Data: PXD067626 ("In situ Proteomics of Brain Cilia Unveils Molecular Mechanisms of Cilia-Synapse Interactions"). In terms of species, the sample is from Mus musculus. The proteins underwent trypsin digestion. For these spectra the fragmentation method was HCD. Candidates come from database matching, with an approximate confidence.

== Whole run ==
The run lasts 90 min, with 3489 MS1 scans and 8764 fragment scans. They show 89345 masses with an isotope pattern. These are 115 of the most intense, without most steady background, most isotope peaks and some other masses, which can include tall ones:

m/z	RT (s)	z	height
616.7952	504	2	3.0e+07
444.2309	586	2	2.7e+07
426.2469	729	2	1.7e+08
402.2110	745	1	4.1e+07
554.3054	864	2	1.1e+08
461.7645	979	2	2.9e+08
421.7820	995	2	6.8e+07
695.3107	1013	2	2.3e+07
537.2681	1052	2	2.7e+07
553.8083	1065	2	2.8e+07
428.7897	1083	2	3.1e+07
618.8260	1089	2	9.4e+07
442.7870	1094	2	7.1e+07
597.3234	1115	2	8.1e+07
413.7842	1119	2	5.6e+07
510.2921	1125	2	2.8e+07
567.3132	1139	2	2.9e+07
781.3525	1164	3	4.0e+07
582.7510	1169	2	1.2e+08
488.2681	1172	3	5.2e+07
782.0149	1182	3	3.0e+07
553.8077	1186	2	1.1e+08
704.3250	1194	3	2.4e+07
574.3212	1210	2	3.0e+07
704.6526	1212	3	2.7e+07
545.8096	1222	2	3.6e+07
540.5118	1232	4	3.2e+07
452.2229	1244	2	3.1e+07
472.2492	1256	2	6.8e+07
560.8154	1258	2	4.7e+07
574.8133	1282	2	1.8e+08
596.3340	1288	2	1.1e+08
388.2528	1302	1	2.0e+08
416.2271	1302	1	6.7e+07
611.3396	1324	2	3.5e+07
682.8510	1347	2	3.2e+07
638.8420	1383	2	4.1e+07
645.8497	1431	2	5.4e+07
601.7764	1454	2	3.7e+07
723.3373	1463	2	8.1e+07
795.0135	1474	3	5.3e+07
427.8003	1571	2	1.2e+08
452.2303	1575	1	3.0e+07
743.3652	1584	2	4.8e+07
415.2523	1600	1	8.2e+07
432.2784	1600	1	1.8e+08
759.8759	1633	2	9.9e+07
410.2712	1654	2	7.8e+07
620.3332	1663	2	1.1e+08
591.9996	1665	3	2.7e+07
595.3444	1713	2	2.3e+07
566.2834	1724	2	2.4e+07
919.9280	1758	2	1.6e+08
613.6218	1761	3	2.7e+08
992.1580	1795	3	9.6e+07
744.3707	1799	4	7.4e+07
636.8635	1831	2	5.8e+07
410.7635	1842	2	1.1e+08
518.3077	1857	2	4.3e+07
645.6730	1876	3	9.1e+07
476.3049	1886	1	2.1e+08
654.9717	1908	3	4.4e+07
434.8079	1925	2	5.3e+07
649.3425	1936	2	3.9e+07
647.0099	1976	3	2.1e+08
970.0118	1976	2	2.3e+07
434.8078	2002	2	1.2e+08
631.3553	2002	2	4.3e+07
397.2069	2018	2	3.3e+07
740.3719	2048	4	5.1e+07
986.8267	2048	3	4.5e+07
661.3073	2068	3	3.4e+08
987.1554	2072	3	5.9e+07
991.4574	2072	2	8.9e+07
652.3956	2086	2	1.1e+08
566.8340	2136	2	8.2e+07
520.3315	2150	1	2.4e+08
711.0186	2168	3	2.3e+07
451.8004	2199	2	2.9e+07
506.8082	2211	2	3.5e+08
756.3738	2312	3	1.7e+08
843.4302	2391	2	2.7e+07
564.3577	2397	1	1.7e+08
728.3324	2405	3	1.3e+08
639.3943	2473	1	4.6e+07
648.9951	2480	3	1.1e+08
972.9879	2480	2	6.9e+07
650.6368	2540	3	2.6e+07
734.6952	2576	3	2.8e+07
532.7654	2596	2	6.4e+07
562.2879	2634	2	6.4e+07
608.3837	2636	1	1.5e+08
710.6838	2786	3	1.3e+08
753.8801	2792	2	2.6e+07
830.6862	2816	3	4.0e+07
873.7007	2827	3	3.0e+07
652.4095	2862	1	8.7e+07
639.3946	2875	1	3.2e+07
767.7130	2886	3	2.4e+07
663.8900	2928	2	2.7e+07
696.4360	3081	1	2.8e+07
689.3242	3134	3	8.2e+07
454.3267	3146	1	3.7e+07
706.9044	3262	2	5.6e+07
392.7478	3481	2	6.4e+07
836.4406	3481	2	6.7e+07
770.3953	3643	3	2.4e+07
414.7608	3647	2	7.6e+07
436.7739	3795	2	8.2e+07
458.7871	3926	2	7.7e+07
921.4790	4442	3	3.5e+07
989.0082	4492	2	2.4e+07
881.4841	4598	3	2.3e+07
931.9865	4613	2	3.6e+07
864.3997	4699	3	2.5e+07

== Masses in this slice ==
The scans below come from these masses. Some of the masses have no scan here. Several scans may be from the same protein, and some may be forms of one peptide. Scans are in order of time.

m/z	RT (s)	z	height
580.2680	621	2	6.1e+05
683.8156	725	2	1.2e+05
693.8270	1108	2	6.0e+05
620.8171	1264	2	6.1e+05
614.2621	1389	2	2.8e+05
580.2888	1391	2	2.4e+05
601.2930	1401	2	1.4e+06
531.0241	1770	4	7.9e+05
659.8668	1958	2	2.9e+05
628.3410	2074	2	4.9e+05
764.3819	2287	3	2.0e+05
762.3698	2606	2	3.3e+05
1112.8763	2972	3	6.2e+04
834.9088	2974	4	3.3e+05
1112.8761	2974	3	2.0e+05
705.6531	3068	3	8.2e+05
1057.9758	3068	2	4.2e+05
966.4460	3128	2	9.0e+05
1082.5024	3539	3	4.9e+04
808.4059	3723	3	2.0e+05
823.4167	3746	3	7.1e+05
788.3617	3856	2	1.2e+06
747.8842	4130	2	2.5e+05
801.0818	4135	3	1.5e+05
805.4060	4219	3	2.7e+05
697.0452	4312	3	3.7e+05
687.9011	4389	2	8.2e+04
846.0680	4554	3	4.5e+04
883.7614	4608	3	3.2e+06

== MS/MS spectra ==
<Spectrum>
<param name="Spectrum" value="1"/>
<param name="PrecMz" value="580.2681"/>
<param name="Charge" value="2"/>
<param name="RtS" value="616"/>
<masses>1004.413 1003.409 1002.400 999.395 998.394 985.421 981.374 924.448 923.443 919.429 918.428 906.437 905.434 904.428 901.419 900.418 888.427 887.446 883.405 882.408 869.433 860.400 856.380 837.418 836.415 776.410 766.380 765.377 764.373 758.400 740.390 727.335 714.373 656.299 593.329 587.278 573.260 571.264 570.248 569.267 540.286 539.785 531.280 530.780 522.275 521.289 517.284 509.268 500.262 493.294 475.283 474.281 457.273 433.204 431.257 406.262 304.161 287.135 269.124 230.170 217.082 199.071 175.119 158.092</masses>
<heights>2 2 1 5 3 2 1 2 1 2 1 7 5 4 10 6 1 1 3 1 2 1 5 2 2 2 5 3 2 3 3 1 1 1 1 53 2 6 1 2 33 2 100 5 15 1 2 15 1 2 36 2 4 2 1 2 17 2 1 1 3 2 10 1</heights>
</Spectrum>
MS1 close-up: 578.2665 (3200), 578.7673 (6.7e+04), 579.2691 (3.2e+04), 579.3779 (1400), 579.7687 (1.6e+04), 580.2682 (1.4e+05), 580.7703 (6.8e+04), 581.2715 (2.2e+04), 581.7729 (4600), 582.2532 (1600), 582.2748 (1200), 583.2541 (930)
Candidate: [+304.2071]-TS[+79.9663]PGEER
Reliability: 98%
Protein: Spectrin beta chain (Sptb, Q3UGX2)
Annotated peaks: {"158.092": "y1-NH3", "175.119": "y1", "287.135": "y2-NH3", "304.161": "y2", "406.262": "b1", "433.204": "y3", "475.283": "b2-H3PO4", "531.280": "parent-H3PO4(2+)", "569.267": "y5-H2O", "570.248": "y5-NH3", "571.264": "parent-H2O(2+)", "573.260": "b2", "587.278": "y5", "656.299": "y6-H3PO4", "727.335": "b4", "758.400": "b5-H3PO4", "856.380": "b5", "887.446": "b6-H3PO4", "985.421": "b6"}

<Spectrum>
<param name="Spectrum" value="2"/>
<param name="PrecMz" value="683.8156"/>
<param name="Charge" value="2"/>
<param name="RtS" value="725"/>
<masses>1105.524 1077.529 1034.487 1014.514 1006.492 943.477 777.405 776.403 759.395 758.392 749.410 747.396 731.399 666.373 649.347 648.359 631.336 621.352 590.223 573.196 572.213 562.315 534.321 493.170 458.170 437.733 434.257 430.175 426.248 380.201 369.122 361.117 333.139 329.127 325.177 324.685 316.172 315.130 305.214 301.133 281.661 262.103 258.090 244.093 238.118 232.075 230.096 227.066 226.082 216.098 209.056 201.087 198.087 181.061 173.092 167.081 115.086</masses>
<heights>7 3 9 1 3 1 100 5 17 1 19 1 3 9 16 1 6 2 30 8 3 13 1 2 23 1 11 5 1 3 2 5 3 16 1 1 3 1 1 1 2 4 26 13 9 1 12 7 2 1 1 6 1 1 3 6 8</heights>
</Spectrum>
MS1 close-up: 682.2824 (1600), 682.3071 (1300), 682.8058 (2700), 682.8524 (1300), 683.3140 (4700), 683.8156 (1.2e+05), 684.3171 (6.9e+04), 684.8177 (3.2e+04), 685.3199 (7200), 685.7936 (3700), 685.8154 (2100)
Candidate: [+304.2071]-EQSQPC[+57.0215]AEN
Reliability: 99%
Protein: Casein kinase II subunit alpha' (Csnk2a2, O54833)
Annotated peaks: {"173.092": "internal-AE-CO", "198.087": "internal-QS-H2O", "201.087": "internal-AE", "216.098": "internal-QS", "230.096": "internal-PC[+57.0215]-CO", "232.075": "internal-C[+57.0215]A", "244.093": "y2-H2O", "258.090": "internal-PC[+57.0215]", "262.103": "y2", "305.214": "whole tag", "315.130": "y3-H2O", "329.127": "internal-PC[+57.0215]A", "333.139": "y3", "361.117": "internal-C[+57.0215]AE", "434.257": "b1", "458.170": "internal-PC[+57.0215]AE", "493.170": "y4", "534.321": "a2", "562.315": "b2", "572.213": "y5-H2O", "573.196": "y5-NH3", "590.223": "y5", "621.352": "a3", "631.336": "b3-H2O", "649.347": "b3", "749.410": "a4", "759.395": "b4-H2O", "777.405": "b4", "1006.492": "a6", "1034.487": "b6", "1077.529": "a7", "1105.524": "b7"}

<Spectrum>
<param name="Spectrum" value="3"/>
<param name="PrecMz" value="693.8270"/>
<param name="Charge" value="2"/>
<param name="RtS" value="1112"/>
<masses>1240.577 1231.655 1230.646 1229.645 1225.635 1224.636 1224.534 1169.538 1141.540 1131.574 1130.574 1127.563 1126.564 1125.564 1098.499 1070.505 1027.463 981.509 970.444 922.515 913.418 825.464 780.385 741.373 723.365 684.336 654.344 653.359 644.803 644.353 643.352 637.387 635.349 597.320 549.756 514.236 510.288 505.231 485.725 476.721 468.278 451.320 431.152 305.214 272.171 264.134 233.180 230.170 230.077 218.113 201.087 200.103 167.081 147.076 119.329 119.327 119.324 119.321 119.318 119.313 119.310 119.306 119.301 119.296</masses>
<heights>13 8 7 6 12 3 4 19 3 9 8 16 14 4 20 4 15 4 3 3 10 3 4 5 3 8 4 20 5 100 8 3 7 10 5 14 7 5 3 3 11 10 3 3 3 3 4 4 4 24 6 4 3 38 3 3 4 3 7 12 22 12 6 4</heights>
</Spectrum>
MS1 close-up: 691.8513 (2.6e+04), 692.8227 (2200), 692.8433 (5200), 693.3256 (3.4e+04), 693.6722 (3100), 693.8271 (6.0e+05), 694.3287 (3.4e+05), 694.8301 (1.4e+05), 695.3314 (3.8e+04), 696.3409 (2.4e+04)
Candidate: [+304.2071]-YEGSGDGGAAAQ
Reliability: 99%
Protein: Fructose-bisphosphate aldolase C (Aldoc, P05063)
Annotated peaks: {"147.076": "y1", "200.103": "y2-H2O", "201.087": "y2-NH3", "218.113": "y2", "230.077": "internal-GDG", "305.214": "whole tag", "468.278": "b1", "597.320": "b2", "654.344": "b3", "723.365": "b4-H2O", "741.373": "b4", "780.385": "b5-H2O", "913.418": "b6", "970.444": "b7", "1027.463": "b8", "1070.505": "a9", "1098.499": "b9", "1141.540": "a10", "1169.538": "b10", "1240.577": "b11"}

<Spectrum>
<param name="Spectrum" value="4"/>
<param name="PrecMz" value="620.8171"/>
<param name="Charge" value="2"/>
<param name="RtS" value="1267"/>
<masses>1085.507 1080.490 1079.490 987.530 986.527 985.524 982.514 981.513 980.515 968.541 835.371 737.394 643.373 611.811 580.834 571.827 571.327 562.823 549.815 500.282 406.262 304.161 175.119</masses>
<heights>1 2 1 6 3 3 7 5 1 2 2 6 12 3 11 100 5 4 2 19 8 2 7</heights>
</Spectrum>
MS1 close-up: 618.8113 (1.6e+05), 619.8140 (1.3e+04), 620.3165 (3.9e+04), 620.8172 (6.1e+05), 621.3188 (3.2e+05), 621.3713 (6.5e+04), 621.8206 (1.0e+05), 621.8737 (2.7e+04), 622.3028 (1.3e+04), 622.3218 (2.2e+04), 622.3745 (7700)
Candidate: [+304.2071]-TPAS[+79.9663]PVER
Reliability: 98%
Protein: Rho GTPase-activating protein 33 (Arhgap33, Q80YF9)
Annotated peaks: {"175.119": "y1", "304.161": "y2", "406.262": "b1", "500.282": "y4", "571.827": "parent-H3PO4(2+)", "611.811": "parent-H2O(2+)", "643.373": "b4-H3PO4", "737.394": "y7-H3PO4", "835.371": "y7", "968.541": "b7-H3PO4"}

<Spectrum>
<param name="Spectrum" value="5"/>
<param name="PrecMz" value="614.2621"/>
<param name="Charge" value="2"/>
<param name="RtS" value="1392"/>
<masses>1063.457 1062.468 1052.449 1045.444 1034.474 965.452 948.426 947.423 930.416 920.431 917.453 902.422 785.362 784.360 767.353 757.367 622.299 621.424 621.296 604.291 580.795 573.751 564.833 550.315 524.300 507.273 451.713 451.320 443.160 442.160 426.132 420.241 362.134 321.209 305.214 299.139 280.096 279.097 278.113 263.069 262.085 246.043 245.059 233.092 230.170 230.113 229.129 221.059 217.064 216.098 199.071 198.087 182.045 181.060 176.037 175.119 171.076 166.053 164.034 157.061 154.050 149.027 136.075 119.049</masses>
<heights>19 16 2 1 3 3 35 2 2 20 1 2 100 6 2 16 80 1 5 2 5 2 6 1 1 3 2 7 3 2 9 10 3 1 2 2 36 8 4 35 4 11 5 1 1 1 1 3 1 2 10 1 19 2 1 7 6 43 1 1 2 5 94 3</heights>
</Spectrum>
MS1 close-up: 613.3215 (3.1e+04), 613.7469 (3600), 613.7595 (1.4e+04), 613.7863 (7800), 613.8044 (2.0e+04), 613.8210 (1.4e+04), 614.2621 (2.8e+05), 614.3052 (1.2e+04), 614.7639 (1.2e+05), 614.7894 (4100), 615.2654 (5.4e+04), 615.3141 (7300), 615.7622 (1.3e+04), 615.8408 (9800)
Candidate: [+304.2071]-DSDYYNM[+15.9949]
Reliability: 99%
Protein: AP-2 complex subunit beta (Ap2b1, Q9DBG3)
Annotated peaks: {"136.075": "imm Y", "166.053": "y1", "216.098": "y2-CH4SO", "262.085": "y2-H2O", "263.069": "y2-NH3", "278.113": "internal-YN", "279.097": "internal-DY", "280.096": "y2", "305.214": "whole tag", "420.241": "b1", "426.132": "y3-NH3", "442.160": "internal-DYY", "443.160": "y3", "507.273": "b2", "604.291": "b3-H2O", "622.299": "b3", "757.367": "a4", "767.353": "b4-H2O", "785.362": "b4", "920.431": "a5", "930.416": "b5-H2O", "948.426": "b5", "1034.474": "a6", "1045.444": "b6-NH3", "1062.468": "b6"}

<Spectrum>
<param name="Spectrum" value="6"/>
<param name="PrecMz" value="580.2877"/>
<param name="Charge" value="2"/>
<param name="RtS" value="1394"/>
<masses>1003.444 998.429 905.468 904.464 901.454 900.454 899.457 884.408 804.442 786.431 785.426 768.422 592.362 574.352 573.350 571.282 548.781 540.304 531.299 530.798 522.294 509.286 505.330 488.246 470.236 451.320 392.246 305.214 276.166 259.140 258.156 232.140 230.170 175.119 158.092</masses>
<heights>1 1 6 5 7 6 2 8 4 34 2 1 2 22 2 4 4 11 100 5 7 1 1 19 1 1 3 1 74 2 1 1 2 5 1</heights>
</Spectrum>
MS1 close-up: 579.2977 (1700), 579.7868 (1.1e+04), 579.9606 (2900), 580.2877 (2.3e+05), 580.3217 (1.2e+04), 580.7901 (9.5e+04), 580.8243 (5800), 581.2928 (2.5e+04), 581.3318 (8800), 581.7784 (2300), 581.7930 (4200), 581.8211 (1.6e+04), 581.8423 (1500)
Candidate: [+304.2071]-SLS[+79.9663]PDTR
Reliability: 99%
Protein: Actin-binding protein WASF3 (Wasf3, Q8VHI6)
Annotated peaks: {"158.092": "y1-NH3", "175.119": "y1", "258.156": "y2-H2O", "259.140": "y2-NH3", "276.166": "y2", "305.214": "whole tag", "392.246": "b1", "470.236": "y4-H2O", "488.246": "y4", "505.330": "b2", "531.299": "parent-H3PO4(2+)", "571.282": "parent-H2O(2+)", "574.352": "b3-H3PO4", "786.431": "b5-H3PO4", "884.408": "b5"}

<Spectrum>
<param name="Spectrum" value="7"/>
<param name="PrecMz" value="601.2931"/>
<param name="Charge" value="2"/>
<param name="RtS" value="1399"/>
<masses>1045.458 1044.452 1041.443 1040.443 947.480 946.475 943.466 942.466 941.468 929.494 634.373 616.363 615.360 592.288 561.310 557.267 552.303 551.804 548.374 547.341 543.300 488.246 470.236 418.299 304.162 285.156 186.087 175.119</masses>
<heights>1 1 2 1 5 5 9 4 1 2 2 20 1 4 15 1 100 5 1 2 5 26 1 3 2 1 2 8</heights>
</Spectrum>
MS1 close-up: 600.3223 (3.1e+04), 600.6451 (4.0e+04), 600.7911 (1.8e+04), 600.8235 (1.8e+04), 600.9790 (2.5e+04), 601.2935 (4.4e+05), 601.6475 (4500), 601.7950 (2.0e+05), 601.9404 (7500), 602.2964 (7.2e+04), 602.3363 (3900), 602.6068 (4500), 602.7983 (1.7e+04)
Candidate: [+304.2071]-LES[+79.9663]PSER
Reliability: 95%
Protein: Cytochrome b-245 chaperone 1 (Cybc1, Q3TYS2)
Annotated peaks: {"175.119": "y1", "304.162": "y2", "418.299": "b1", "470.236": "y4-H2O", "488.246": "y4", "547.341": "b2", "552.303": "parent-H3PO4(2+)", "557.267": "y5-H3PO4", "592.288": "parent-H2O(2+)", "616.363": "b3-H3PO4", "929.494": "b6-H3PO4"}

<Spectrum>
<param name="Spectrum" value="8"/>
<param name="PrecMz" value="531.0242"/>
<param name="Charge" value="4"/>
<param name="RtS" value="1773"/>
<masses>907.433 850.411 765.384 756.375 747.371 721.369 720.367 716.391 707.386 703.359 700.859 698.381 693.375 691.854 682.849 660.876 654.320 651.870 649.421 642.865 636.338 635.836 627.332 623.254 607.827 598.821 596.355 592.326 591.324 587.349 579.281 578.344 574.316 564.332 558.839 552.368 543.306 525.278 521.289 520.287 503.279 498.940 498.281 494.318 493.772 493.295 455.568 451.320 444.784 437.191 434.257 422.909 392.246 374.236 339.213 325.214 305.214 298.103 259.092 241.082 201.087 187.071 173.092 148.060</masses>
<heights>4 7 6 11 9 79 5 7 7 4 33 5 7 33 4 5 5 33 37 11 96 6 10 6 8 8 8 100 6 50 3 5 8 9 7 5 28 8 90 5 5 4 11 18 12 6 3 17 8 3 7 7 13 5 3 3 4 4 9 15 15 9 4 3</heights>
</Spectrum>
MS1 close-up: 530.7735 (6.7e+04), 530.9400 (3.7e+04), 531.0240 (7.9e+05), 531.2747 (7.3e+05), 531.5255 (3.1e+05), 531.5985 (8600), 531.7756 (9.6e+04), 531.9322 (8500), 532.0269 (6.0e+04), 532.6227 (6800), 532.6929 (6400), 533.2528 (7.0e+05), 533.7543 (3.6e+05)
Candidate: no reliable match

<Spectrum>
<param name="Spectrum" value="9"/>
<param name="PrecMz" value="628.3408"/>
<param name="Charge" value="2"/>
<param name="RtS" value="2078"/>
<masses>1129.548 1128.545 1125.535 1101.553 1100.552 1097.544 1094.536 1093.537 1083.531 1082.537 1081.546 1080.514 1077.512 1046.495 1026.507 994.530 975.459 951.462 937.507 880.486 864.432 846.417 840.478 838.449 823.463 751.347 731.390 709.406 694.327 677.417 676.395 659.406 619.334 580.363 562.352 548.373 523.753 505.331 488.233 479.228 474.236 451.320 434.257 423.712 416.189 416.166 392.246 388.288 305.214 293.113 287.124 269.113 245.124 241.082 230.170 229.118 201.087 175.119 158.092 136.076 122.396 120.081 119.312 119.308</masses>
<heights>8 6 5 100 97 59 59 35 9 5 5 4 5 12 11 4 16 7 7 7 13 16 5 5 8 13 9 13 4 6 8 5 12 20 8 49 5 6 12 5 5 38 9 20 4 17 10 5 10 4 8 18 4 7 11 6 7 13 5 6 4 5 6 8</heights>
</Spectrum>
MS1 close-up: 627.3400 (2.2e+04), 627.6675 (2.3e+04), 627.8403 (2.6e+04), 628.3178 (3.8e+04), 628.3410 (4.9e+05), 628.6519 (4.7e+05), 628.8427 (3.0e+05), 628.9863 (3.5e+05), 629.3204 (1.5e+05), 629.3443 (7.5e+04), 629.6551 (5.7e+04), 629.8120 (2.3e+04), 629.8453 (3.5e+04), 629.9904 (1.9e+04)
Candidate: [+304.2071]-SLGWM[+15.9949]VSR
Reliability: 90%
Protein: Galectin-3-binding protein (Lgals3bp, Q07797)
Annotated peaks: {"158.092": "y1-NH3", "175.119": "y1", "245.124": "y2-NH3", "305.214": "whole tag", "392.246": "b1", "423.712": "y7-H2O(2+)", "505.331": "b2", "562.352": "b3", "619.334": "parent-H2O(2+)", "694.327": "y5", "751.347": "y6", "846.417": "y7-H2O", "864.432": "y7", "994.530": "b6", "1081.546": "b7"}

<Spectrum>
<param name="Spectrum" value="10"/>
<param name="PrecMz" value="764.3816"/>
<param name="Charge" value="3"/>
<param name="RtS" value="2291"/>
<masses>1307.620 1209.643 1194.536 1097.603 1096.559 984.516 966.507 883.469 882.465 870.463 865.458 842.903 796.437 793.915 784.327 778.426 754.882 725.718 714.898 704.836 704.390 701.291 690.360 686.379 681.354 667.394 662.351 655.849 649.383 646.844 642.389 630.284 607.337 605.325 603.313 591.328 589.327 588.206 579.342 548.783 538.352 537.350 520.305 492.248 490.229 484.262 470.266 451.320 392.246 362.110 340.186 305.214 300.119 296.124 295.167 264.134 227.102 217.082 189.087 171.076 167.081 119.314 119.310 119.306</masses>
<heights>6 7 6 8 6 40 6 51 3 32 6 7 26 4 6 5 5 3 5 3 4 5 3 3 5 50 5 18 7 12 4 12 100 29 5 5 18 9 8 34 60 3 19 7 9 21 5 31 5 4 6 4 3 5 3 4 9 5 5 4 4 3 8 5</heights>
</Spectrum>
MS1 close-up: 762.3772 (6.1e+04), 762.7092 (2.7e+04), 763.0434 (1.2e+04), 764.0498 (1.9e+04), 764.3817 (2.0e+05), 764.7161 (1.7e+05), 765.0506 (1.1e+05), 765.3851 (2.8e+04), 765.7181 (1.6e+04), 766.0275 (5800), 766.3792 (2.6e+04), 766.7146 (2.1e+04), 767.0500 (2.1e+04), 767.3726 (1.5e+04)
Candidate: [+304.2071]-SQSPPS[+79.9663]PELTSEESK[+304.2071]
Reliability: 99%
Protein: Heat shock protein 105 kDa (Hsph1, Q61699)
Annotated peaks: {"171.076": "internal-TS-H2O", "189.087": "internal-TS", "217.082": "internal-SE", "227.102": "internal-PE", "305.214": "whole tag", "340.186": "internal-PEL", "362.110": "internal-PPS[+79.9663]", "392.246": "b1", "451.320": "y1", "520.305": "b2", "538.352": "y2", "579.342": "a3", "588.206": "internal-PPS[+79.9663]PE", "589.327": "b3-H2O", "607.337": "b3", "649.383": "y3-H2O", "662.351": "y9(2+)", "667.394": "y3", "686.379": "b4-H2O", "701.291": "internal-PPS[+79.9663]PEL", "704.390": "b4", "778.426": "y4-H2O", "793.915": "y12-H3PO4(2+)", "796.437": "y4", "842.903": "y12(2+)", "865.458": "y5-H2O", "870.463": "b6-H3PO4", "883.469": "y5", "966.507": "y6-H2O", "984.516": "y6", "1096.559": "b8-H3PO4", "1097.603": "y7", "1194.536": "b8", "1209.643": "b9-H3PO4", "1307.620": "b9"}

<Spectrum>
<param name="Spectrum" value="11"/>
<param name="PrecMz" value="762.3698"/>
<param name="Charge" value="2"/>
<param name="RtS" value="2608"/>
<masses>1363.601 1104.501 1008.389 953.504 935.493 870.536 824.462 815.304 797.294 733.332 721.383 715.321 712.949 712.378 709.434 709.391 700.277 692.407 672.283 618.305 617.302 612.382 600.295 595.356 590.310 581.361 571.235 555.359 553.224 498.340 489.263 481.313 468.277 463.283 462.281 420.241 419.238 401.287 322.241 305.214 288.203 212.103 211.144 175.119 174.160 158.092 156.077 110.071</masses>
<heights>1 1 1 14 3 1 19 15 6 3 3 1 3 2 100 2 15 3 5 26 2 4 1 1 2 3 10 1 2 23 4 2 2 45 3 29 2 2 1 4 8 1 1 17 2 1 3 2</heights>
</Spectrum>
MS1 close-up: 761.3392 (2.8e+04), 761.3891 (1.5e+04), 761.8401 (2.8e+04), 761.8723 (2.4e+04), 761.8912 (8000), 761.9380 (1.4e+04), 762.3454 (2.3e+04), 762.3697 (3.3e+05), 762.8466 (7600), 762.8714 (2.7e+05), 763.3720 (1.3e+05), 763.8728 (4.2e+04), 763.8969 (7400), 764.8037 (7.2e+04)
Candidate: [+304.2071]-DC[+47.9847]EDPNPLIR
Reliability: 90%
Protein: AP-2 complex subunit beta (Ap2b1, Q9DBG3) (or a close relative)
Annotated peaks: {"158.092": "y1-NH3", "175.119": "y1", "211.144": "internal-PL", "212.103": "internal-PN", "288.203": "y2", "305.214": "whole tag", "401.287": "y3", "420.241": "b1", "481.313": "y4-NH3", "498.340": "y4", "553.224": "b2-H2O", "571.235": "b2", "595.356": "y5-NH3", "612.382": "y5", "672.283": "a3", "692.407": "y6-NH3", "700.277": "b3", "709.434": "y6", "797.294": "b4-H2O", "815.304": "b4", "824.462": "y7", "935.493": "y8-H2O", "953.504": "y8", "1008.389": "b6-H2O", "1104.501": "y9"}

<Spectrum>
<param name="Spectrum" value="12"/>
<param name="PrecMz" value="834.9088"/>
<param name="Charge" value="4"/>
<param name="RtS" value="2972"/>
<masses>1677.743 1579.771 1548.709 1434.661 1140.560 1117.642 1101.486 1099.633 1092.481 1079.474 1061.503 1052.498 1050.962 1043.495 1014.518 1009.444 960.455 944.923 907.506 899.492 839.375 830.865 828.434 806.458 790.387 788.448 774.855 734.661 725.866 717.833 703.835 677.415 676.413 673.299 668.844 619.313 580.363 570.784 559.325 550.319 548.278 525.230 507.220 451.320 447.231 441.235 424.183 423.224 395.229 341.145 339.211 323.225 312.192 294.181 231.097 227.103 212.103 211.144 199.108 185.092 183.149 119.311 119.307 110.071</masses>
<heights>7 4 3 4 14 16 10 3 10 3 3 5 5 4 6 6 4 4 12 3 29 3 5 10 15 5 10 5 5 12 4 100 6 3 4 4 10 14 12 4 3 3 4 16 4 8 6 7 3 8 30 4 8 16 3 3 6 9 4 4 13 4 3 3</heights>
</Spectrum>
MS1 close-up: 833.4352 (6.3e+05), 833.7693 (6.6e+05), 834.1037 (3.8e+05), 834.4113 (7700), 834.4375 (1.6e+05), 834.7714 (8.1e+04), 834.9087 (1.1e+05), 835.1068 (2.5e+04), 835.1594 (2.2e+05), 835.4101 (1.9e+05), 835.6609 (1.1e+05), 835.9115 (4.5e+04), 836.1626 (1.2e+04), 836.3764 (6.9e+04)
Candidate: [+304.2071]-ITNHEDGS[+79.9663]PVNEPNETTPLTEPEK[+304.2071]
Reliability: 95%
Protein: Neural cell adhesion molecule 2 (Ncam2, O35136)
Annotated peaks: {"110.071": "imm H", "183.149": "internal-PL-CO", "199.108": "internal-TP", "211.144": "internal-PL", "212.103": "internal-PN", "227.103": "internal-EP", "231.097": "internal-ET", "294.181": "internal-TPL-H2O", "312.192": "internal-TPL", "339.211": "y3(2+)", "341.145": "internal-NEP", "441.235": "internal-PLTE", "451.320": "y1", "550.319": "y7-H2O(2+)", "559.325": "y7(2+)", "570.784": "b8-H3PO4(2+)", "580.363": "y2", "619.313": "b9-H3PO4(2+)", "668.844": "b10-H3PO4(2+)", "677.415": "y3", "717.833": "b10(2+)", "725.866": "b11-H3PO4(2+)", "774.855": "b11(2+)", "788.448": "y4-H2O", "790.387": "b12-H3PO4(2+)", "806.458": "y4", "830.865": "b12-NH3(2+)", "839.375": "b12(2+)", "899.492": "b5", "907.506": "y5", "944.923": "b14(2+)", "960.455": "b15-H3PO4(2+)", "1009.444": "b15(2+)", "1014.518": "b6", "1050.962": "b16-H2O(2+)", "1061.503": "b17-H3PO4(2+)", "1099.633": "y7-H2O", "1101.486": "b17-H2O(2+)", "1117.642": "y7", "1140.560": "b8-H3PO4", "1434.661": "b10", "1548.709": "b11", "1579.771": "b12-H3PO4", "1677.743": "b12"}

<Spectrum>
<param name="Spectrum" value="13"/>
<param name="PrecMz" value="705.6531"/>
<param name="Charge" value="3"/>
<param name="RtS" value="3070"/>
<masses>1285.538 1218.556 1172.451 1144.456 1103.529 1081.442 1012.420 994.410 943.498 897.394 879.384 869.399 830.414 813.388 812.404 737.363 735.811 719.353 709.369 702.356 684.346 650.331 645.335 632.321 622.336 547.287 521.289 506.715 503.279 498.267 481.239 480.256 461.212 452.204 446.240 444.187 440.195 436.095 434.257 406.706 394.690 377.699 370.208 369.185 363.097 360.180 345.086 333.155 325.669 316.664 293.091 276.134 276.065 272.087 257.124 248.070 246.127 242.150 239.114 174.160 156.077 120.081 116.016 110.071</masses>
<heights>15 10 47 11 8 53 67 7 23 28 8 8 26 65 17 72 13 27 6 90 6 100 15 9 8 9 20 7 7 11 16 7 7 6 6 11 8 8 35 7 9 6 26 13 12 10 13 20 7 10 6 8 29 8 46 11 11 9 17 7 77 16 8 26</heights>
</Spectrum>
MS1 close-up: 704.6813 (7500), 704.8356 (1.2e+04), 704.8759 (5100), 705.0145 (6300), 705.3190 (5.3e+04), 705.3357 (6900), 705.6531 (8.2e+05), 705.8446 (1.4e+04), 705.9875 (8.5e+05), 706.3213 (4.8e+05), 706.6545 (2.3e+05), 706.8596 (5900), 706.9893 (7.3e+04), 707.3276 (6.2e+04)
Candidate: [+304.2071]-ESESC[+57.0215]DC[+57.0215]LQGFQLTH
Reliability: 99%
Protein: Tubulin beta-2A chain (Tubb2a, Q7TMM9) (or a close relative)
Annotated peaks: {"110.071": "imm H", "120.081": "imm F", "156.077": "y1", "239.114": "y2-H2O", "242.150": "internal-LQ", "248.070": "internal-SC[+57.0215]", "257.124": "y2", "276.065": "internal-C[+57.0215]D", "276.134": "internal-FQ", "333.155": "internal-QGF", "345.086": "internal-SC[+57.0215]D-H2O", "363.097": "internal-SC[+57.0215]D", "370.208": "y3", "406.706": "y7-H2O(2+)", "434.257": "b1", "436.095": "internal-C[+57.0215]DC[+57.0215]", "446.240": "internal-LQGF", "461.212": "internal-QGFQ", "480.256": "y4-H2O", "481.239": "y4-NH3", "498.267": "y4", "503.279": "b2-H2O", "521.289": "b2", "622.336": "a3", "632.321": "b3-H2O", "645.335": "y5", "650.331": "b3", "684.346": "y6-H2O", "702.356": "y6", "709.369": "a4", "719.353": "b4-H2O", "737.363": "b4", "812.404": "y7-H2O", "813.388": "y7-NH3", "830.414": "y7", "869.399": "a5", "879.384": "b5-H2O", "897.394": "b5", "943.498": "y8", "994.410": "b6-H2O", "1012.420": "b6", "1103.529": "y9", "1144.456": "a7", "1172.451": "b7", "1218.556": "y10", "1285.538": "b8"}

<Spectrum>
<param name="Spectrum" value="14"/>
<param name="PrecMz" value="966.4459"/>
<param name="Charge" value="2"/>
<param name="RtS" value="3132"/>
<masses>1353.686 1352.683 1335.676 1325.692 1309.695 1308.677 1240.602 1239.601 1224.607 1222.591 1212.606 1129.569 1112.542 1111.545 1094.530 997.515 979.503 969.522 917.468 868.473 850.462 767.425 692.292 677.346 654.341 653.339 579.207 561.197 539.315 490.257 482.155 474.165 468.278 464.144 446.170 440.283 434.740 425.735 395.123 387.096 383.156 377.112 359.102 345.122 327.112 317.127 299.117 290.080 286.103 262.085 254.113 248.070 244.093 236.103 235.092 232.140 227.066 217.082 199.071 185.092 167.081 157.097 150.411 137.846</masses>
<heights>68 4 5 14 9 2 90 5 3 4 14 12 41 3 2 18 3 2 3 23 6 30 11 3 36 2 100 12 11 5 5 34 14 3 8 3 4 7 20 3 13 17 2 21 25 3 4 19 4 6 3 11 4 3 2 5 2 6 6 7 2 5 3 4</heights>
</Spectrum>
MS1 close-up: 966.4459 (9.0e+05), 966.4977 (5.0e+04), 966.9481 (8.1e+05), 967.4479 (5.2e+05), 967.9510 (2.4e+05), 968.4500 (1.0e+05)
Candidate: [+304.2071]-YADLTEDQLPSC[+57.0215]ES
Reliability: 99%
Protein: Phosphoglycerate mutase 1 (Pgam1, Q9DBJ1)
Annotated peaks: {"157.097": "internal-PS-CO", "167.081": "internal-PS-H2O", "185.092": "internal-PS", "217.082": "y2-H2O", "235.092": "y2", "244.093": "internal-DQ", "248.070": "internal-SC[+57.0215]", "262.085": "internal-C[+57.0215]E-CO", "290.080": "internal-C[+57.0215]E", "327.112": "internal-PSC[+57.0215]-H2O", "345.122": "internal-PSC[+57.0215]", "377.112": "y3-H2O", "395.123": "y3", "440.283": "a1", "464.144": "y4-H2O", "468.278": "b1", "474.165": "internal-PSC[+57.0215]E", "482.155": "y4", "539.315": "b2", "561.197": "y5-H2O", "579.207": "y5", "654.341": "b3", "692.292": "y6", "767.425": "b4", "850.462": "b5-H2O", "868.473": "b5", "969.522": "a6", "979.503": "b6-H2O", "997.515": "b6", "1094.530": "b7-H2O", "1112.542": "b7", "1212.606": "a8", "1222.591": "b8-H2O", "1240.602": "b8", "1325.692": "a9", "1335.676": "b9-H2O", "1353.686": "b9"}

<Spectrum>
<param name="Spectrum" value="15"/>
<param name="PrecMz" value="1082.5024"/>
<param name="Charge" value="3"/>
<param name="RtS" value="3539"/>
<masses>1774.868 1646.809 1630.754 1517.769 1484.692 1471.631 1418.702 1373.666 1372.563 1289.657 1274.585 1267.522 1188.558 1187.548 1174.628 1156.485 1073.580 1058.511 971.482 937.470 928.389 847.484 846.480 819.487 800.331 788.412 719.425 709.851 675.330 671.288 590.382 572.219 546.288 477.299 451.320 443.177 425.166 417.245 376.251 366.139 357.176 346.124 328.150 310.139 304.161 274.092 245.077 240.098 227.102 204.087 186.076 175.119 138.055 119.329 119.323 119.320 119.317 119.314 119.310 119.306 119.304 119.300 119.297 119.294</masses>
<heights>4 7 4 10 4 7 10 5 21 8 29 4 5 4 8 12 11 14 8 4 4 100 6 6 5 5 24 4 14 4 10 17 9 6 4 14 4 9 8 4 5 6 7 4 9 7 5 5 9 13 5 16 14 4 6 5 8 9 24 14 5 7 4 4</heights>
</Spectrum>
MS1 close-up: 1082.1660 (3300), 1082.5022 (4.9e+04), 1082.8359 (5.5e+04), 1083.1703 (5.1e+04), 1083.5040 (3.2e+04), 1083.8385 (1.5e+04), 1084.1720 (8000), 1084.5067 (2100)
Candidate: [+304.2071]-ATLEQPETDEVEQVSESNS[+79.9663]IEELER
Reliability: 95%
Protein: STE20-like serine/threonine-protein kinase (Slk, O54988)
Annotated peaks: {"175.119": "y1", "227.102": "internal-PE", "245.077": "internal-DE", "304.161": "y2", "310.139": "internal-PET-H2O", "328.150": "internal-PET", "346.124": "internal-ETD", "357.176": "internal-VEQ", "376.251": "b1", "417.245": "y3", "443.177": "internal-PETD", "477.299": "b2", "546.288": "y4", "572.219": "internal-PETDE", "590.382": "b3", "671.288": "internal-PETDEV", "675.330": "y5", "719.425": "b4", "788.412": "y6", "819.487": "a5", "847.484": "b5", "971.482": "y8-H3PO4", "1058.511": "y9-H3PO4", "1073.580": "b7", "1156.485": "y9", "1174.628": "b8", "1187.548": "y10-H3PO4", "1188.558": "y10-H3PO4 iso1", "1267.522": "y10-H2O", "1274.585": "y11-H3PO4", "1289.657": "b9", "1372.563": "y11", "1418.702": "b10", "1471.631": "y12", "1517.769": "b11", "1630.754": "y14-H3PO4", "1646.809": "b12", "1774.868": "b13"}

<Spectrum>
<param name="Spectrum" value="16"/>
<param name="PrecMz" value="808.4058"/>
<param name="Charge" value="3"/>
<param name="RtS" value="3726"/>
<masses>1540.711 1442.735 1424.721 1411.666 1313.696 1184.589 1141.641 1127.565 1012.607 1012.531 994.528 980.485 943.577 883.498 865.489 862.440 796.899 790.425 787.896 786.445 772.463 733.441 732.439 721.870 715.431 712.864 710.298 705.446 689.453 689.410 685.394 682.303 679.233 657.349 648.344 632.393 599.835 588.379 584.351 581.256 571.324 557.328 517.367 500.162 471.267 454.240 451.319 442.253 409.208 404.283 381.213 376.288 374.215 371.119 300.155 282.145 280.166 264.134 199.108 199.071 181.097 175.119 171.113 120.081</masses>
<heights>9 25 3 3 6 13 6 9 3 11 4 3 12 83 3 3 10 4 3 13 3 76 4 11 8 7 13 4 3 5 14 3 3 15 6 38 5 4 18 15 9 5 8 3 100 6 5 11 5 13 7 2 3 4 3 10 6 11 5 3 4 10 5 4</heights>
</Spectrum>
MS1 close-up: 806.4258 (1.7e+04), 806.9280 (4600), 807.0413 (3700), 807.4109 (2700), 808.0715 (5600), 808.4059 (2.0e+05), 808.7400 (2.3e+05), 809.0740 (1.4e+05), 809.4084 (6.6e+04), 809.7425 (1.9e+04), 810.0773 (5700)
Candidate: [+304.2071]-VLDTPLS[+79.9663]EGDEPTTLPAQR
Reliability: 98%
Protein: Spectrin beta chain (Sptb, Q3UGX2)
Annotated peaks: {"171.113": "internal-TP-CO", "175.119": "y1", "181.097": "internal-TP-H2O", "199.108": "internal-TP", "282.145": "internal-PTT-H2O", "300.155": "internal-PTT", "374.215": "y3", "376.288": "a1", "404.283": "b1", "442.253": "y8(2+)", "454.240": "y4-NH3", "471.267": "y4", "517.367": "b2", "584.351": "y5", "632.393": "b3", "679.233": "internal-PLS[+79.9663]EGD", "685.394": "y6", "705.446": "a4", "715.431": "b4-H2O", "733.441": "b4", "786.445": "y7", "796.899": "y15-H3PO4(2+)", "865.489": "y8-H2O", "883.498": "y8", "943.577": "b6", "994.528": "y9-H2O", "1012.607": "b7-H3PO4", "1127.565": "y10", "1141.641": "b8-H3PO4", "1184.589": "y11", "1313.696": "b10-H3PO4", "1411.666": "b10", "1442.735": "b11-H3PO4", "1540.711": "b11"}

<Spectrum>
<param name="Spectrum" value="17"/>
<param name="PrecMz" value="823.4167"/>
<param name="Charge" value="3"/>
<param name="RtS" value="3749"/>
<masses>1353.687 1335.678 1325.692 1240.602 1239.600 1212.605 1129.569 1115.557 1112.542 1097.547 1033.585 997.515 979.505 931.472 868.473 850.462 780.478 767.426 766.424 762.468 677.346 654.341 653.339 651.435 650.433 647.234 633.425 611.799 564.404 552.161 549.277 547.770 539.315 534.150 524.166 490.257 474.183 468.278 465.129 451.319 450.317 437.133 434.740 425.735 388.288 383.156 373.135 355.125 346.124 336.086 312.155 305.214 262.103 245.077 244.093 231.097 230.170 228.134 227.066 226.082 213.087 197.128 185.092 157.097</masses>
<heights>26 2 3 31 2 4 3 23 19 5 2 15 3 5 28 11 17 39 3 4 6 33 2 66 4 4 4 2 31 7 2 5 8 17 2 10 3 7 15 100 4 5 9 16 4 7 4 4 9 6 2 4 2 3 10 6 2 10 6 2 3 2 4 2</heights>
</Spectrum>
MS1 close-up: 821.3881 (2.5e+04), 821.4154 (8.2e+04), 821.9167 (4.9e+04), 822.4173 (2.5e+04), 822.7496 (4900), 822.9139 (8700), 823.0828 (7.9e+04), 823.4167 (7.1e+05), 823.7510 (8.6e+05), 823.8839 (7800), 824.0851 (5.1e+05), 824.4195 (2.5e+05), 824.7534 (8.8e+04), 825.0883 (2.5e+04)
Relative to scan 14, this peptide measures about 536.35 Da heavier. Recurring here: that scan's b2, b3, b4, b5, b6, b7, b8 and b9. Moved by the same mass: scan 14's y3 to 931.472 (y5 here), y5 to 1115.557 (y7 here).
Candidate: [+304.2071]-YADLTEDQLPSC[+47.9847]ESLK[+304.2071]
Reliability: 90%
Protein: Phosphoglycerate mutase 1 (Pgam1, Q9DBJ1)
Annotated peaks: {"157.097": "internal-PS-CO", "185.092": "internal-PS", "213.087": "internal-TE-H2O", "227.066": "internal-ED-H2O", "231.097": "internal-TE", "244.093": "internal-DQ", "245.077": "internal-ED", "305.214": "whole tag", "336.086": "internal-PSC[+47.9847]", "346.124": "internal-TED", "355.125": "internal-EDQ-H2O", "373.135": "internal-EDQ", "451.319": "y1", "465.129": "internal-PSC[+47.9847]E", "468.278": "b1", "474.183": "internal-TEDQ", "539.315": "b2", "549.277": "y7-H2O(2+)", "552.161": "internal-PSC[+47.9847]ES", "564.404": "y2", "633.425": "y3-H2O", "651.435": "y3", "654.341": "b3", "762.468": "y4-H2O", "767.426": "b4", "780.478": "y4", "850.462": "b5-H2O", "868.473": "b5", "931.472": "y5", "979.505": "b6-H2O", "997.515": "b6", "1097.547": "y7-H2O", "1112.542": "b7", "1115.557": "y7", "1212.605": "a8", "1240.602": "b8", "1325.692": "a9", "1335.678": "b9-H2O", "1353.687": "b9"}

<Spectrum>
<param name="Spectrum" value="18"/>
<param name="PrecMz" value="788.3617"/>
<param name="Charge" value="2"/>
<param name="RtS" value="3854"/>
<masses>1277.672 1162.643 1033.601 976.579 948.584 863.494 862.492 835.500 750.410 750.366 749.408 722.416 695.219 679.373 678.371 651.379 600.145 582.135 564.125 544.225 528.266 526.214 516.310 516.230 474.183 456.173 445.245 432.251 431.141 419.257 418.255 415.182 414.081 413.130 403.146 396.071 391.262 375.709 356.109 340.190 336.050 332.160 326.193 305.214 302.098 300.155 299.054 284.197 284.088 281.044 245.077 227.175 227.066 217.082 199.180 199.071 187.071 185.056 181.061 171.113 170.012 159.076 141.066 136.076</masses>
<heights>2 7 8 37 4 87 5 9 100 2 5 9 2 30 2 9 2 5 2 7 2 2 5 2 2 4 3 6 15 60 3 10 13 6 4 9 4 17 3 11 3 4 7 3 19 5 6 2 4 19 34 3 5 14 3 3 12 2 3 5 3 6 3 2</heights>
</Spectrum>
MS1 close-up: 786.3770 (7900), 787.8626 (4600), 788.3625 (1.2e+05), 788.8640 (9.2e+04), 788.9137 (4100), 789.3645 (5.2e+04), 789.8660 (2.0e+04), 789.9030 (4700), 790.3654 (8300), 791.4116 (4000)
Candidate: [+304.2071]-NPYALLGEDEC[+47.9847]
Reliability: 85%
Alternatives: something else, 15%
Protein: Guanine nucleotide-binding protein-like 1 (Gnl1, P36916)
Annotated peaks: {"136.076": "imm Y", "159.076": "internal-GE-CO", "170.012": "y1", "171.113": "internal-LG", "187.071": "internal-GE", "199.180": "internal-LL-CO", "217.082": "internal-ED-CO", "227.066": "internal-ED-H2O", "227.175": "internal-LL", "245.077": "internal-ED", "281.044": "y2-H2O", "284.088": "internal-GED-H2O", "284.197": "internal-LLG", "299.054": "y2", "300.155": "internal-LGE", "302.098": "internal-GED", "305.214": "whole tag", "332.160": "internal-PYA", "391.262": "a1", "396.071": "y3-H2O", "414.081": "y3", "415.182": "internal-LGED", "419.257": "b1", "431.141": "internal-GEDE", "445.245": "internal-PYAL", "516.310": "b2", "582.135": "y5-H2O", "600.145": "y5", "651.379": "a3", "679.373": "b3", "695.219": "y6-H2O", "722.416": "a4", "750.410": "b4", "835.500": "a5", "863.494": "b5", "948.584": "a6", "976.579": "b6", "1033.601": "b7", "1162.643": "b8", "1277.672": "b9"}

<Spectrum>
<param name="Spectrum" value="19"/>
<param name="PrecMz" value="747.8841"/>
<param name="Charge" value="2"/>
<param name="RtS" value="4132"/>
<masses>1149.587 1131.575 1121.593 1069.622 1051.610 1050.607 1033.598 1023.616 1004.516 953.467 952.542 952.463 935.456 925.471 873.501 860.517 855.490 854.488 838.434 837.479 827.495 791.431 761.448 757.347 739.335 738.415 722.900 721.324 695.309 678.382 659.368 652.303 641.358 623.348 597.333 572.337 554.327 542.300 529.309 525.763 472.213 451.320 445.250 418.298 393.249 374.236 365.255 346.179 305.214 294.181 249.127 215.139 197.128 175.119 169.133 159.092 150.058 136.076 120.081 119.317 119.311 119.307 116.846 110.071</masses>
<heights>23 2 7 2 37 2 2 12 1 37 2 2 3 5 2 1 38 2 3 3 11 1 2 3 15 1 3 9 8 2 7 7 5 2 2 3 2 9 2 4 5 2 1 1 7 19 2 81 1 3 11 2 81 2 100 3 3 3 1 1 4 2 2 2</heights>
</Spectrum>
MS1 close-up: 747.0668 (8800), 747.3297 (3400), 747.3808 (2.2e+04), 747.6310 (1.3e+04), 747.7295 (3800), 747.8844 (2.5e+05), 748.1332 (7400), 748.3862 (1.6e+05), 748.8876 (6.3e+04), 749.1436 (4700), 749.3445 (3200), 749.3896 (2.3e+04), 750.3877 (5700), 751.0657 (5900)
Candidate: [+304.2071]-S[+79.9663]PTSPVPVPVM
Reliability: 99%
Protein: Protein kinase C gamma type (Prkcg, P63318)
Annotated peaks: {"150.058": "y1", "169.133": "internal-PV-CO", "197.128": "internal-PV", "249.127": "y2", "294.181": "internal-PVP", "305.214": "whole tag", "346.179": "y3", "393.249": "internal-PVPV", "445.250": "y4", "472.213": "b1", "542.300": "y5", "572.337": "b3-H3PO4", "652.303": "b3-H2O", "659.368": "b4-H3PO4", "738.415": "y7", "739.335": "b4-H2O", "757.347": "b4", "855.490": "b6-H3PO4", "925.471": "a6", "935.456": "b6-H2O", "952.542": "b7-H3PO4", "953.467": "b6", "1051.610": "b8-H3PO4", "1121.593": "a8", "1131.575": "b8-H2O", "1149.587": "b8"}

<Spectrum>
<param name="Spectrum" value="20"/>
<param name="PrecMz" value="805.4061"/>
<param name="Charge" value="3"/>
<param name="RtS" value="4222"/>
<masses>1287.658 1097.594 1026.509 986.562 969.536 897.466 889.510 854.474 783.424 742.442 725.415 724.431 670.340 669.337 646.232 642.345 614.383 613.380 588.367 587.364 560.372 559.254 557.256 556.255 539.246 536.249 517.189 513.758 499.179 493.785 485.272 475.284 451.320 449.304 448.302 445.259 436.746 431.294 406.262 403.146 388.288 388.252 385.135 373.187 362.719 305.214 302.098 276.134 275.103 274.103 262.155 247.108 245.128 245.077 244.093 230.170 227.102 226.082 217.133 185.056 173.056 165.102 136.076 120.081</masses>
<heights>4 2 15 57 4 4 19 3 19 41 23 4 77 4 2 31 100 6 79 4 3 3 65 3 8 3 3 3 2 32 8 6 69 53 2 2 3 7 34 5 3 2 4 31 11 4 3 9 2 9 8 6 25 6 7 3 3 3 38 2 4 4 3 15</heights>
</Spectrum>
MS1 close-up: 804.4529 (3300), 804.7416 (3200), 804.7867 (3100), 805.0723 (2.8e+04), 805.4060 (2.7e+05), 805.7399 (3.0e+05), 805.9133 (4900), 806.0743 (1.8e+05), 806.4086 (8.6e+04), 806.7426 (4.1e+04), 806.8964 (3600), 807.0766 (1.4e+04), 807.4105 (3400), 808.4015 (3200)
Candidate: [+304.2071]-TC[+47.9847]LLNETGDEPFQYK[+304.2071]
Reliability: 90%
Protein: Glutamine synthetase (Glul, P15105)
Annotated peaks: {"120.081": "imm F", "136.076": "imm Y", "173.056": "internal-GD", "217.133": "internal-PF-CO", "226.082": "internal-NE-H2O", "227.102": "internal-EP", "244.093": "internal-NE", "245.077": "internal-DE", "245.128": "internal-PF", "274.103": "internal-TGD", "276.134": "internal-FQ", "302.098": "internal-GDE", "305.214": "whole tag", "373.187": "internal-PFQ", "403.146": "internal-ETGD", "406.262": "b1", "436.746": "y4-NH3(2+)", "445.259": "y4(2+)", "451.320": "y1", "485.272": "y5-NH3(2+)", "493.785": "y5(2+)", "536.249": "internal-PFQY", "539.246": "b2-H2O", "557.256": "b2", "614.383": "y2", "642.345": "a3", "670.340": "b3", "724.431": "y3-H2O", "725.415": "y3-NH3", "742.442": "y3", "783.424": "b4", "889.510": "y4", "897.466": "b5", "969.536": "y5-NH3", "986.562": "y5", "1026.509": "b6", "1097.594": "y6-H2O", "1287.658": "y8"}

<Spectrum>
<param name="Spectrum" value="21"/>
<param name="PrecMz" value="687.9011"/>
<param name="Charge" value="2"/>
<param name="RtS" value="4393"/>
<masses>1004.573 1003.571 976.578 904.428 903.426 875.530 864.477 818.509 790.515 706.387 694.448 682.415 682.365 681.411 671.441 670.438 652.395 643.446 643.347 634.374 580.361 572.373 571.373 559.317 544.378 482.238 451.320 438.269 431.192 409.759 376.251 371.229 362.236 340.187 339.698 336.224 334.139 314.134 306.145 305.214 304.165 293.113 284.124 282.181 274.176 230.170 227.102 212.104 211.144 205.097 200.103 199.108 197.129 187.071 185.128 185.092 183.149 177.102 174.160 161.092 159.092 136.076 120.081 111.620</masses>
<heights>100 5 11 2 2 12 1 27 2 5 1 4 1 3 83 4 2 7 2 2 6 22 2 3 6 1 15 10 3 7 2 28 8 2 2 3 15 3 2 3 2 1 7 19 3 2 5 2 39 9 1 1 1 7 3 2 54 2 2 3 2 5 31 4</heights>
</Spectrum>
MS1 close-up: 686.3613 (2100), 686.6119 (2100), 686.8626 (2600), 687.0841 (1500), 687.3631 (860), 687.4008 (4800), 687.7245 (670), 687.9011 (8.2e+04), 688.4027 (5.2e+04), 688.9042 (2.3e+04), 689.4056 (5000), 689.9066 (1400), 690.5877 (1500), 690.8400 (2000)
Candidate: [+304.2071]-GPLVFGEPIAA
Reliability: 99%
Protein: Dihydropyrimidinase-related protein 1 (Crmp1, P97427)
Annotated peaks: {"120.081": "imm F", "161.092": "y2", "177.102": "internal-FG-CO", "183.149": "internal-PL-CO", "185.128": "internal-IA", "187.071": "internal-GE", "199.108": "internal-EP-CO", "205.097": "internal-FG", "211.144": "internal-PL", "227.102": "internal-EP", "274.176": "y3", "282.181": "internal-PIA", "284.124": "internal-GEP", "304.165": "internal-VFG", "305.214": "whole tag", "334.139": "internal-FGE", "340.187": "internal-EPI", "362.236": "b1", "371.229": "y4", "431.192": "internal-FGEP", "544.378": "a3", "572.373": "b3", "643.347": "internal-PLVFGE", "643.446": "a4", "671.441": "b4", "790.515": "a5", "818.509": "b5", "875.530": "b6", "976.578": "a7", "1004.573": "b7"}

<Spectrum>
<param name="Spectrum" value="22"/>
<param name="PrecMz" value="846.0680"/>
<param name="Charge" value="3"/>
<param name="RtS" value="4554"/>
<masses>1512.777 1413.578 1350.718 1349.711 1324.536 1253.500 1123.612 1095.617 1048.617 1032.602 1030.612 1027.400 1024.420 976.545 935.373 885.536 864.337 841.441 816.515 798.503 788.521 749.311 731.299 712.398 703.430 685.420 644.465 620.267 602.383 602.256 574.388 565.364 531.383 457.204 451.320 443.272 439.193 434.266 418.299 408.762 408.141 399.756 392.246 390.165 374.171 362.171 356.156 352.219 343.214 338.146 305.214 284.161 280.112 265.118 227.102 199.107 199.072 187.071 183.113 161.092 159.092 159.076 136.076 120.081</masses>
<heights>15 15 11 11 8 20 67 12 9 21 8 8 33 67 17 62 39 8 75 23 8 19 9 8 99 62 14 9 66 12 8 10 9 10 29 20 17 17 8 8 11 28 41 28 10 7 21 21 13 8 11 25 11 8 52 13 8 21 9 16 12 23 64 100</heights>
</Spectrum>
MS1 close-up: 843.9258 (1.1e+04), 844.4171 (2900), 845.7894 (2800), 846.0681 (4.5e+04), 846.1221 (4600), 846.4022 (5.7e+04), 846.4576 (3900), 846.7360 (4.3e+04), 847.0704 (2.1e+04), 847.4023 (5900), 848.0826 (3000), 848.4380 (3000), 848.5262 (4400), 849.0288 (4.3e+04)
Candidate: [+304.2071]-SPLTIC[+57.0215]FPEYPGSNTYEDAA
Reliability: 90%
Protein: Guanine nucleotide-binding protein G(o) subunit alpha (Gnao1, P18872)
Annotated peaks: {"120.081": "imm F", "136.076": "imm Y", "159.076": "internal-DA-CO", "161.092": "y2", "187.071": "internal-DA", "199.107": "internal-PE-CO", "227.102": "internal-PE", "265.118": "internal-TY", "305.214": "whole tag", "356.156": "internal-PGSN", "374.171": "internal-FPE", "390.165": "internal-PEY", "392.246": "b1", "408.141": "internal-YED", "457.204": "internal-PGSNT", "574.388": "a3", "602.383": "b3", "620.267": "internal-PGSNTY", "685.420": "b4-H2O", "703.430": "b4", "788.521": "a5", "798.503": "b5-H2O", "816.515": "b5", "976.545": "b6", "1024.420": "y10", "1095.617": "a7", "1123.612": "b7", "1349.711": "b9", "1350.718": "b9 iso1", "1413.578": "y13", "1512.777": "b10"}

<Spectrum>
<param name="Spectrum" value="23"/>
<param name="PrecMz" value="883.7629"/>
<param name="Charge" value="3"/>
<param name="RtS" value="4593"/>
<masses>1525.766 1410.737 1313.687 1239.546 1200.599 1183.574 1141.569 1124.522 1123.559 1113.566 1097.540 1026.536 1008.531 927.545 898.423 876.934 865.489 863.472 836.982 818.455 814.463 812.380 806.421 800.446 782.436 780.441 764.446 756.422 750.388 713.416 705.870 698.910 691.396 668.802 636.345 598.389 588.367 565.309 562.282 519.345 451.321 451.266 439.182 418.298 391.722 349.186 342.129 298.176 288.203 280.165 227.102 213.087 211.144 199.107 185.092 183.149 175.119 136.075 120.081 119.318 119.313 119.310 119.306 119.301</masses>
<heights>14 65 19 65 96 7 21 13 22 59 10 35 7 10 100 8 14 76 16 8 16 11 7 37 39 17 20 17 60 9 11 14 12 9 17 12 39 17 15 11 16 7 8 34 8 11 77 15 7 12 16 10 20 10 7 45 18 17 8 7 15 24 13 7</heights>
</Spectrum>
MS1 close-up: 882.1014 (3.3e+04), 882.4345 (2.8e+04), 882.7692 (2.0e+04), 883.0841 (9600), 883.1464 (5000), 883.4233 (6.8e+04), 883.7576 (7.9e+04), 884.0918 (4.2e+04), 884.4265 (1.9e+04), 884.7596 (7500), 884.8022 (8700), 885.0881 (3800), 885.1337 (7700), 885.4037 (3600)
Candidate: [+304.2071]-LTS[+79.9663]PDPEDPLSSYINANYIR
Reliability: 98%
Protein: Tyrosine-protein phosphatase non-receptor type 5 (Ptpn5, P54830)
Annotated peaks: {"136.075": "imm Y", "175.119": "y1", "183.149": "internal-PL-CO", "185.092": "internal-PD-CO", "199.107": "internal-PE-CO", "211.144": "internal-PL", "213.087": "internal-PD", "227.102": "internal-PE", "280.165": "internal-PLS-H2O", "288.203": "y2", "298.176": "internal-PLS", "342.129": "internal-DPE", "418.298": "b1", "439.182": "internal-PDPE", "451.266": "y3", "519.345": "b2", "565.309": "y4", "588.367": "b3-H3PO4", "636.345": "y5", "705.870": "y12(2+)", "750.388": "y6", "800.446": "b5-H3PO4", "863.472": "y7", "898.423": "b5", "1026.536": "y8", "1113.566": "y9", "1124.522": "b7", "1141.569": "b8-H3PO4", "1183.574": "y10-NH3", "1200.599": "y10", "1239.546": "b8", "1313.687": "y11", "1410.737": "y12", "1525.766": "y13"}

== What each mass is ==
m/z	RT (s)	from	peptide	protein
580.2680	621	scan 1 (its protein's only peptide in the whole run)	[+304.2071]-TS[+79.9663]PGEER	Sptb (rests on one peptide)
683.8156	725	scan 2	[+304.2071]-EQSQPC[+57.0215]AEN	Csnk2a2
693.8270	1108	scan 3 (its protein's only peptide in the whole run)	[+304.2071]-YEGSGDGGAAAQ	Aldoc (rests on one peptide)
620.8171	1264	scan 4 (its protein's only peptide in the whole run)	[+304.2071]-TPAS[+79.9663]PVER	Arhgap33 (rests on one peptide)
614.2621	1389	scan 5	[+304.2071]-DSDYYNM[+15.9949]	Ap2b1
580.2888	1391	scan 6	[+304.2071]-SLS[+79.9663]PDTR	Wasf3
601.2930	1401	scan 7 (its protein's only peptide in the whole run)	[+304.2071]-LES[+79.9663]PSER	Cybc1 (rests on one peptide)
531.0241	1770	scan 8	not assigned	-
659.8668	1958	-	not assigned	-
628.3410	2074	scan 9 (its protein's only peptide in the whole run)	[+304.2071]-SLGWM[+15.9949]VSR	Lgals3bp (rests on one peptide)
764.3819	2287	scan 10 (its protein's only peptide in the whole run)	[+304.2071]-SQSPPS[+79.9663]PELTSEESK[+304.2071]	Hsph1 (rests on one peptide)
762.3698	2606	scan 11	[+304.2071]-DC[+47.9847]EDPNPLIR	Ap2b1 (or a close relative)
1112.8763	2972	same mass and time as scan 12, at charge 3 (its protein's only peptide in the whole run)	[+304.2071]-ITNHEDGS[+79.9663]PVNEPNETTPLTEPEK[+304.2071]	Ncam2 (rests on one peptide)
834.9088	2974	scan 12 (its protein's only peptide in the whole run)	[+304.2071]-ITNHEDGS[+79.9663]PVNEPNETTPLTEPEK[+304.2071]	Ncam2 (rests on one peptide)
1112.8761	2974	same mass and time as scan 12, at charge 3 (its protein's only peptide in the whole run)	[+304.2071]-ITNHEDGS[+79.9663]PVNEPNETTPLTEPEK[+304.2071]	Ncam2 (rests on one peptide)
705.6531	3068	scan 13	[+304.2071]-ESESC[+57.0215]DC[+57.0215]LQGFQLTH	Tubb2a (or a close relative)
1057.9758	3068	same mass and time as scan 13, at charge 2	[+304.2071]-ESESC[+57.0215]DC[+57.0215]LQGFQLTH	Tubb2a (or a close relative)
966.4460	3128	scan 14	[+304.2071]-YADLTEDQLPSC[+57.0215]ES	Pgam1
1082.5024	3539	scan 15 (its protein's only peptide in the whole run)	[+304.2071]-ATLEQPETDEVEQVSESNS[+79.9663]IEELER	Slk (rests on one peptide)
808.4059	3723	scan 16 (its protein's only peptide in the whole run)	[+304.2071]-VLDTPLS[+79.9663]EGDEPTTLPAQR	Sptb (rests on one peptide)
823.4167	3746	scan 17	[+304.2071]-YADLTEDQLPSC[+47.9847]ESLK[+304.2071]	Pgam1
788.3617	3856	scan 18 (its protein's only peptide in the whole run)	[+304.2071]-NPYALLGEDEC[+47.9847]	Gnl1 (rests on one peptide)
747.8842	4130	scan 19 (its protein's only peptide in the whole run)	[+304.2071]-S[+79.9663]PTSPVPVPVM	Prkcg (rests on one peptide)
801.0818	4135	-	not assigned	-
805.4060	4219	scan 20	[+304.2071]-TC[+47.9847]LLNETGDEPFQYK[+304.2071]	Glul
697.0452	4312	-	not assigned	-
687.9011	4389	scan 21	[+304.2071]-GPLVFGEPIAA	Crmp1
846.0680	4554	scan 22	[+304.2071]-SPLTIC[+57.0215]FPEYPGSNTYEDAA	Gnao1
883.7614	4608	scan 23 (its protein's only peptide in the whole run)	[+304.2071]-LTS[+79.9663]PDPEDPLSSYINANYIR	Ptpn5 (rests on one peptide)

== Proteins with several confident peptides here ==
- Scans 1 and 16: 2 peptides of Spectrin beta chain (Sptb, Q3UGX2). These scans cover residues 2113-2119 and 2156-2174 of its 2329 residues.
- Scans 5 and 11: 2 peptides of AP-2 complex subunit beta (Ap2b1, Q9DBG3). These scans cover residues 94-103 and 273-279 of its 937 residues. 1 of the peptides could also come from a close relative.
- Scans 14 and 17: 2 peptides of Phosphoglycerate mutase 1 (Pgam1, Q9DBJ1). These scans cover residues 142-157 of its 254 residues.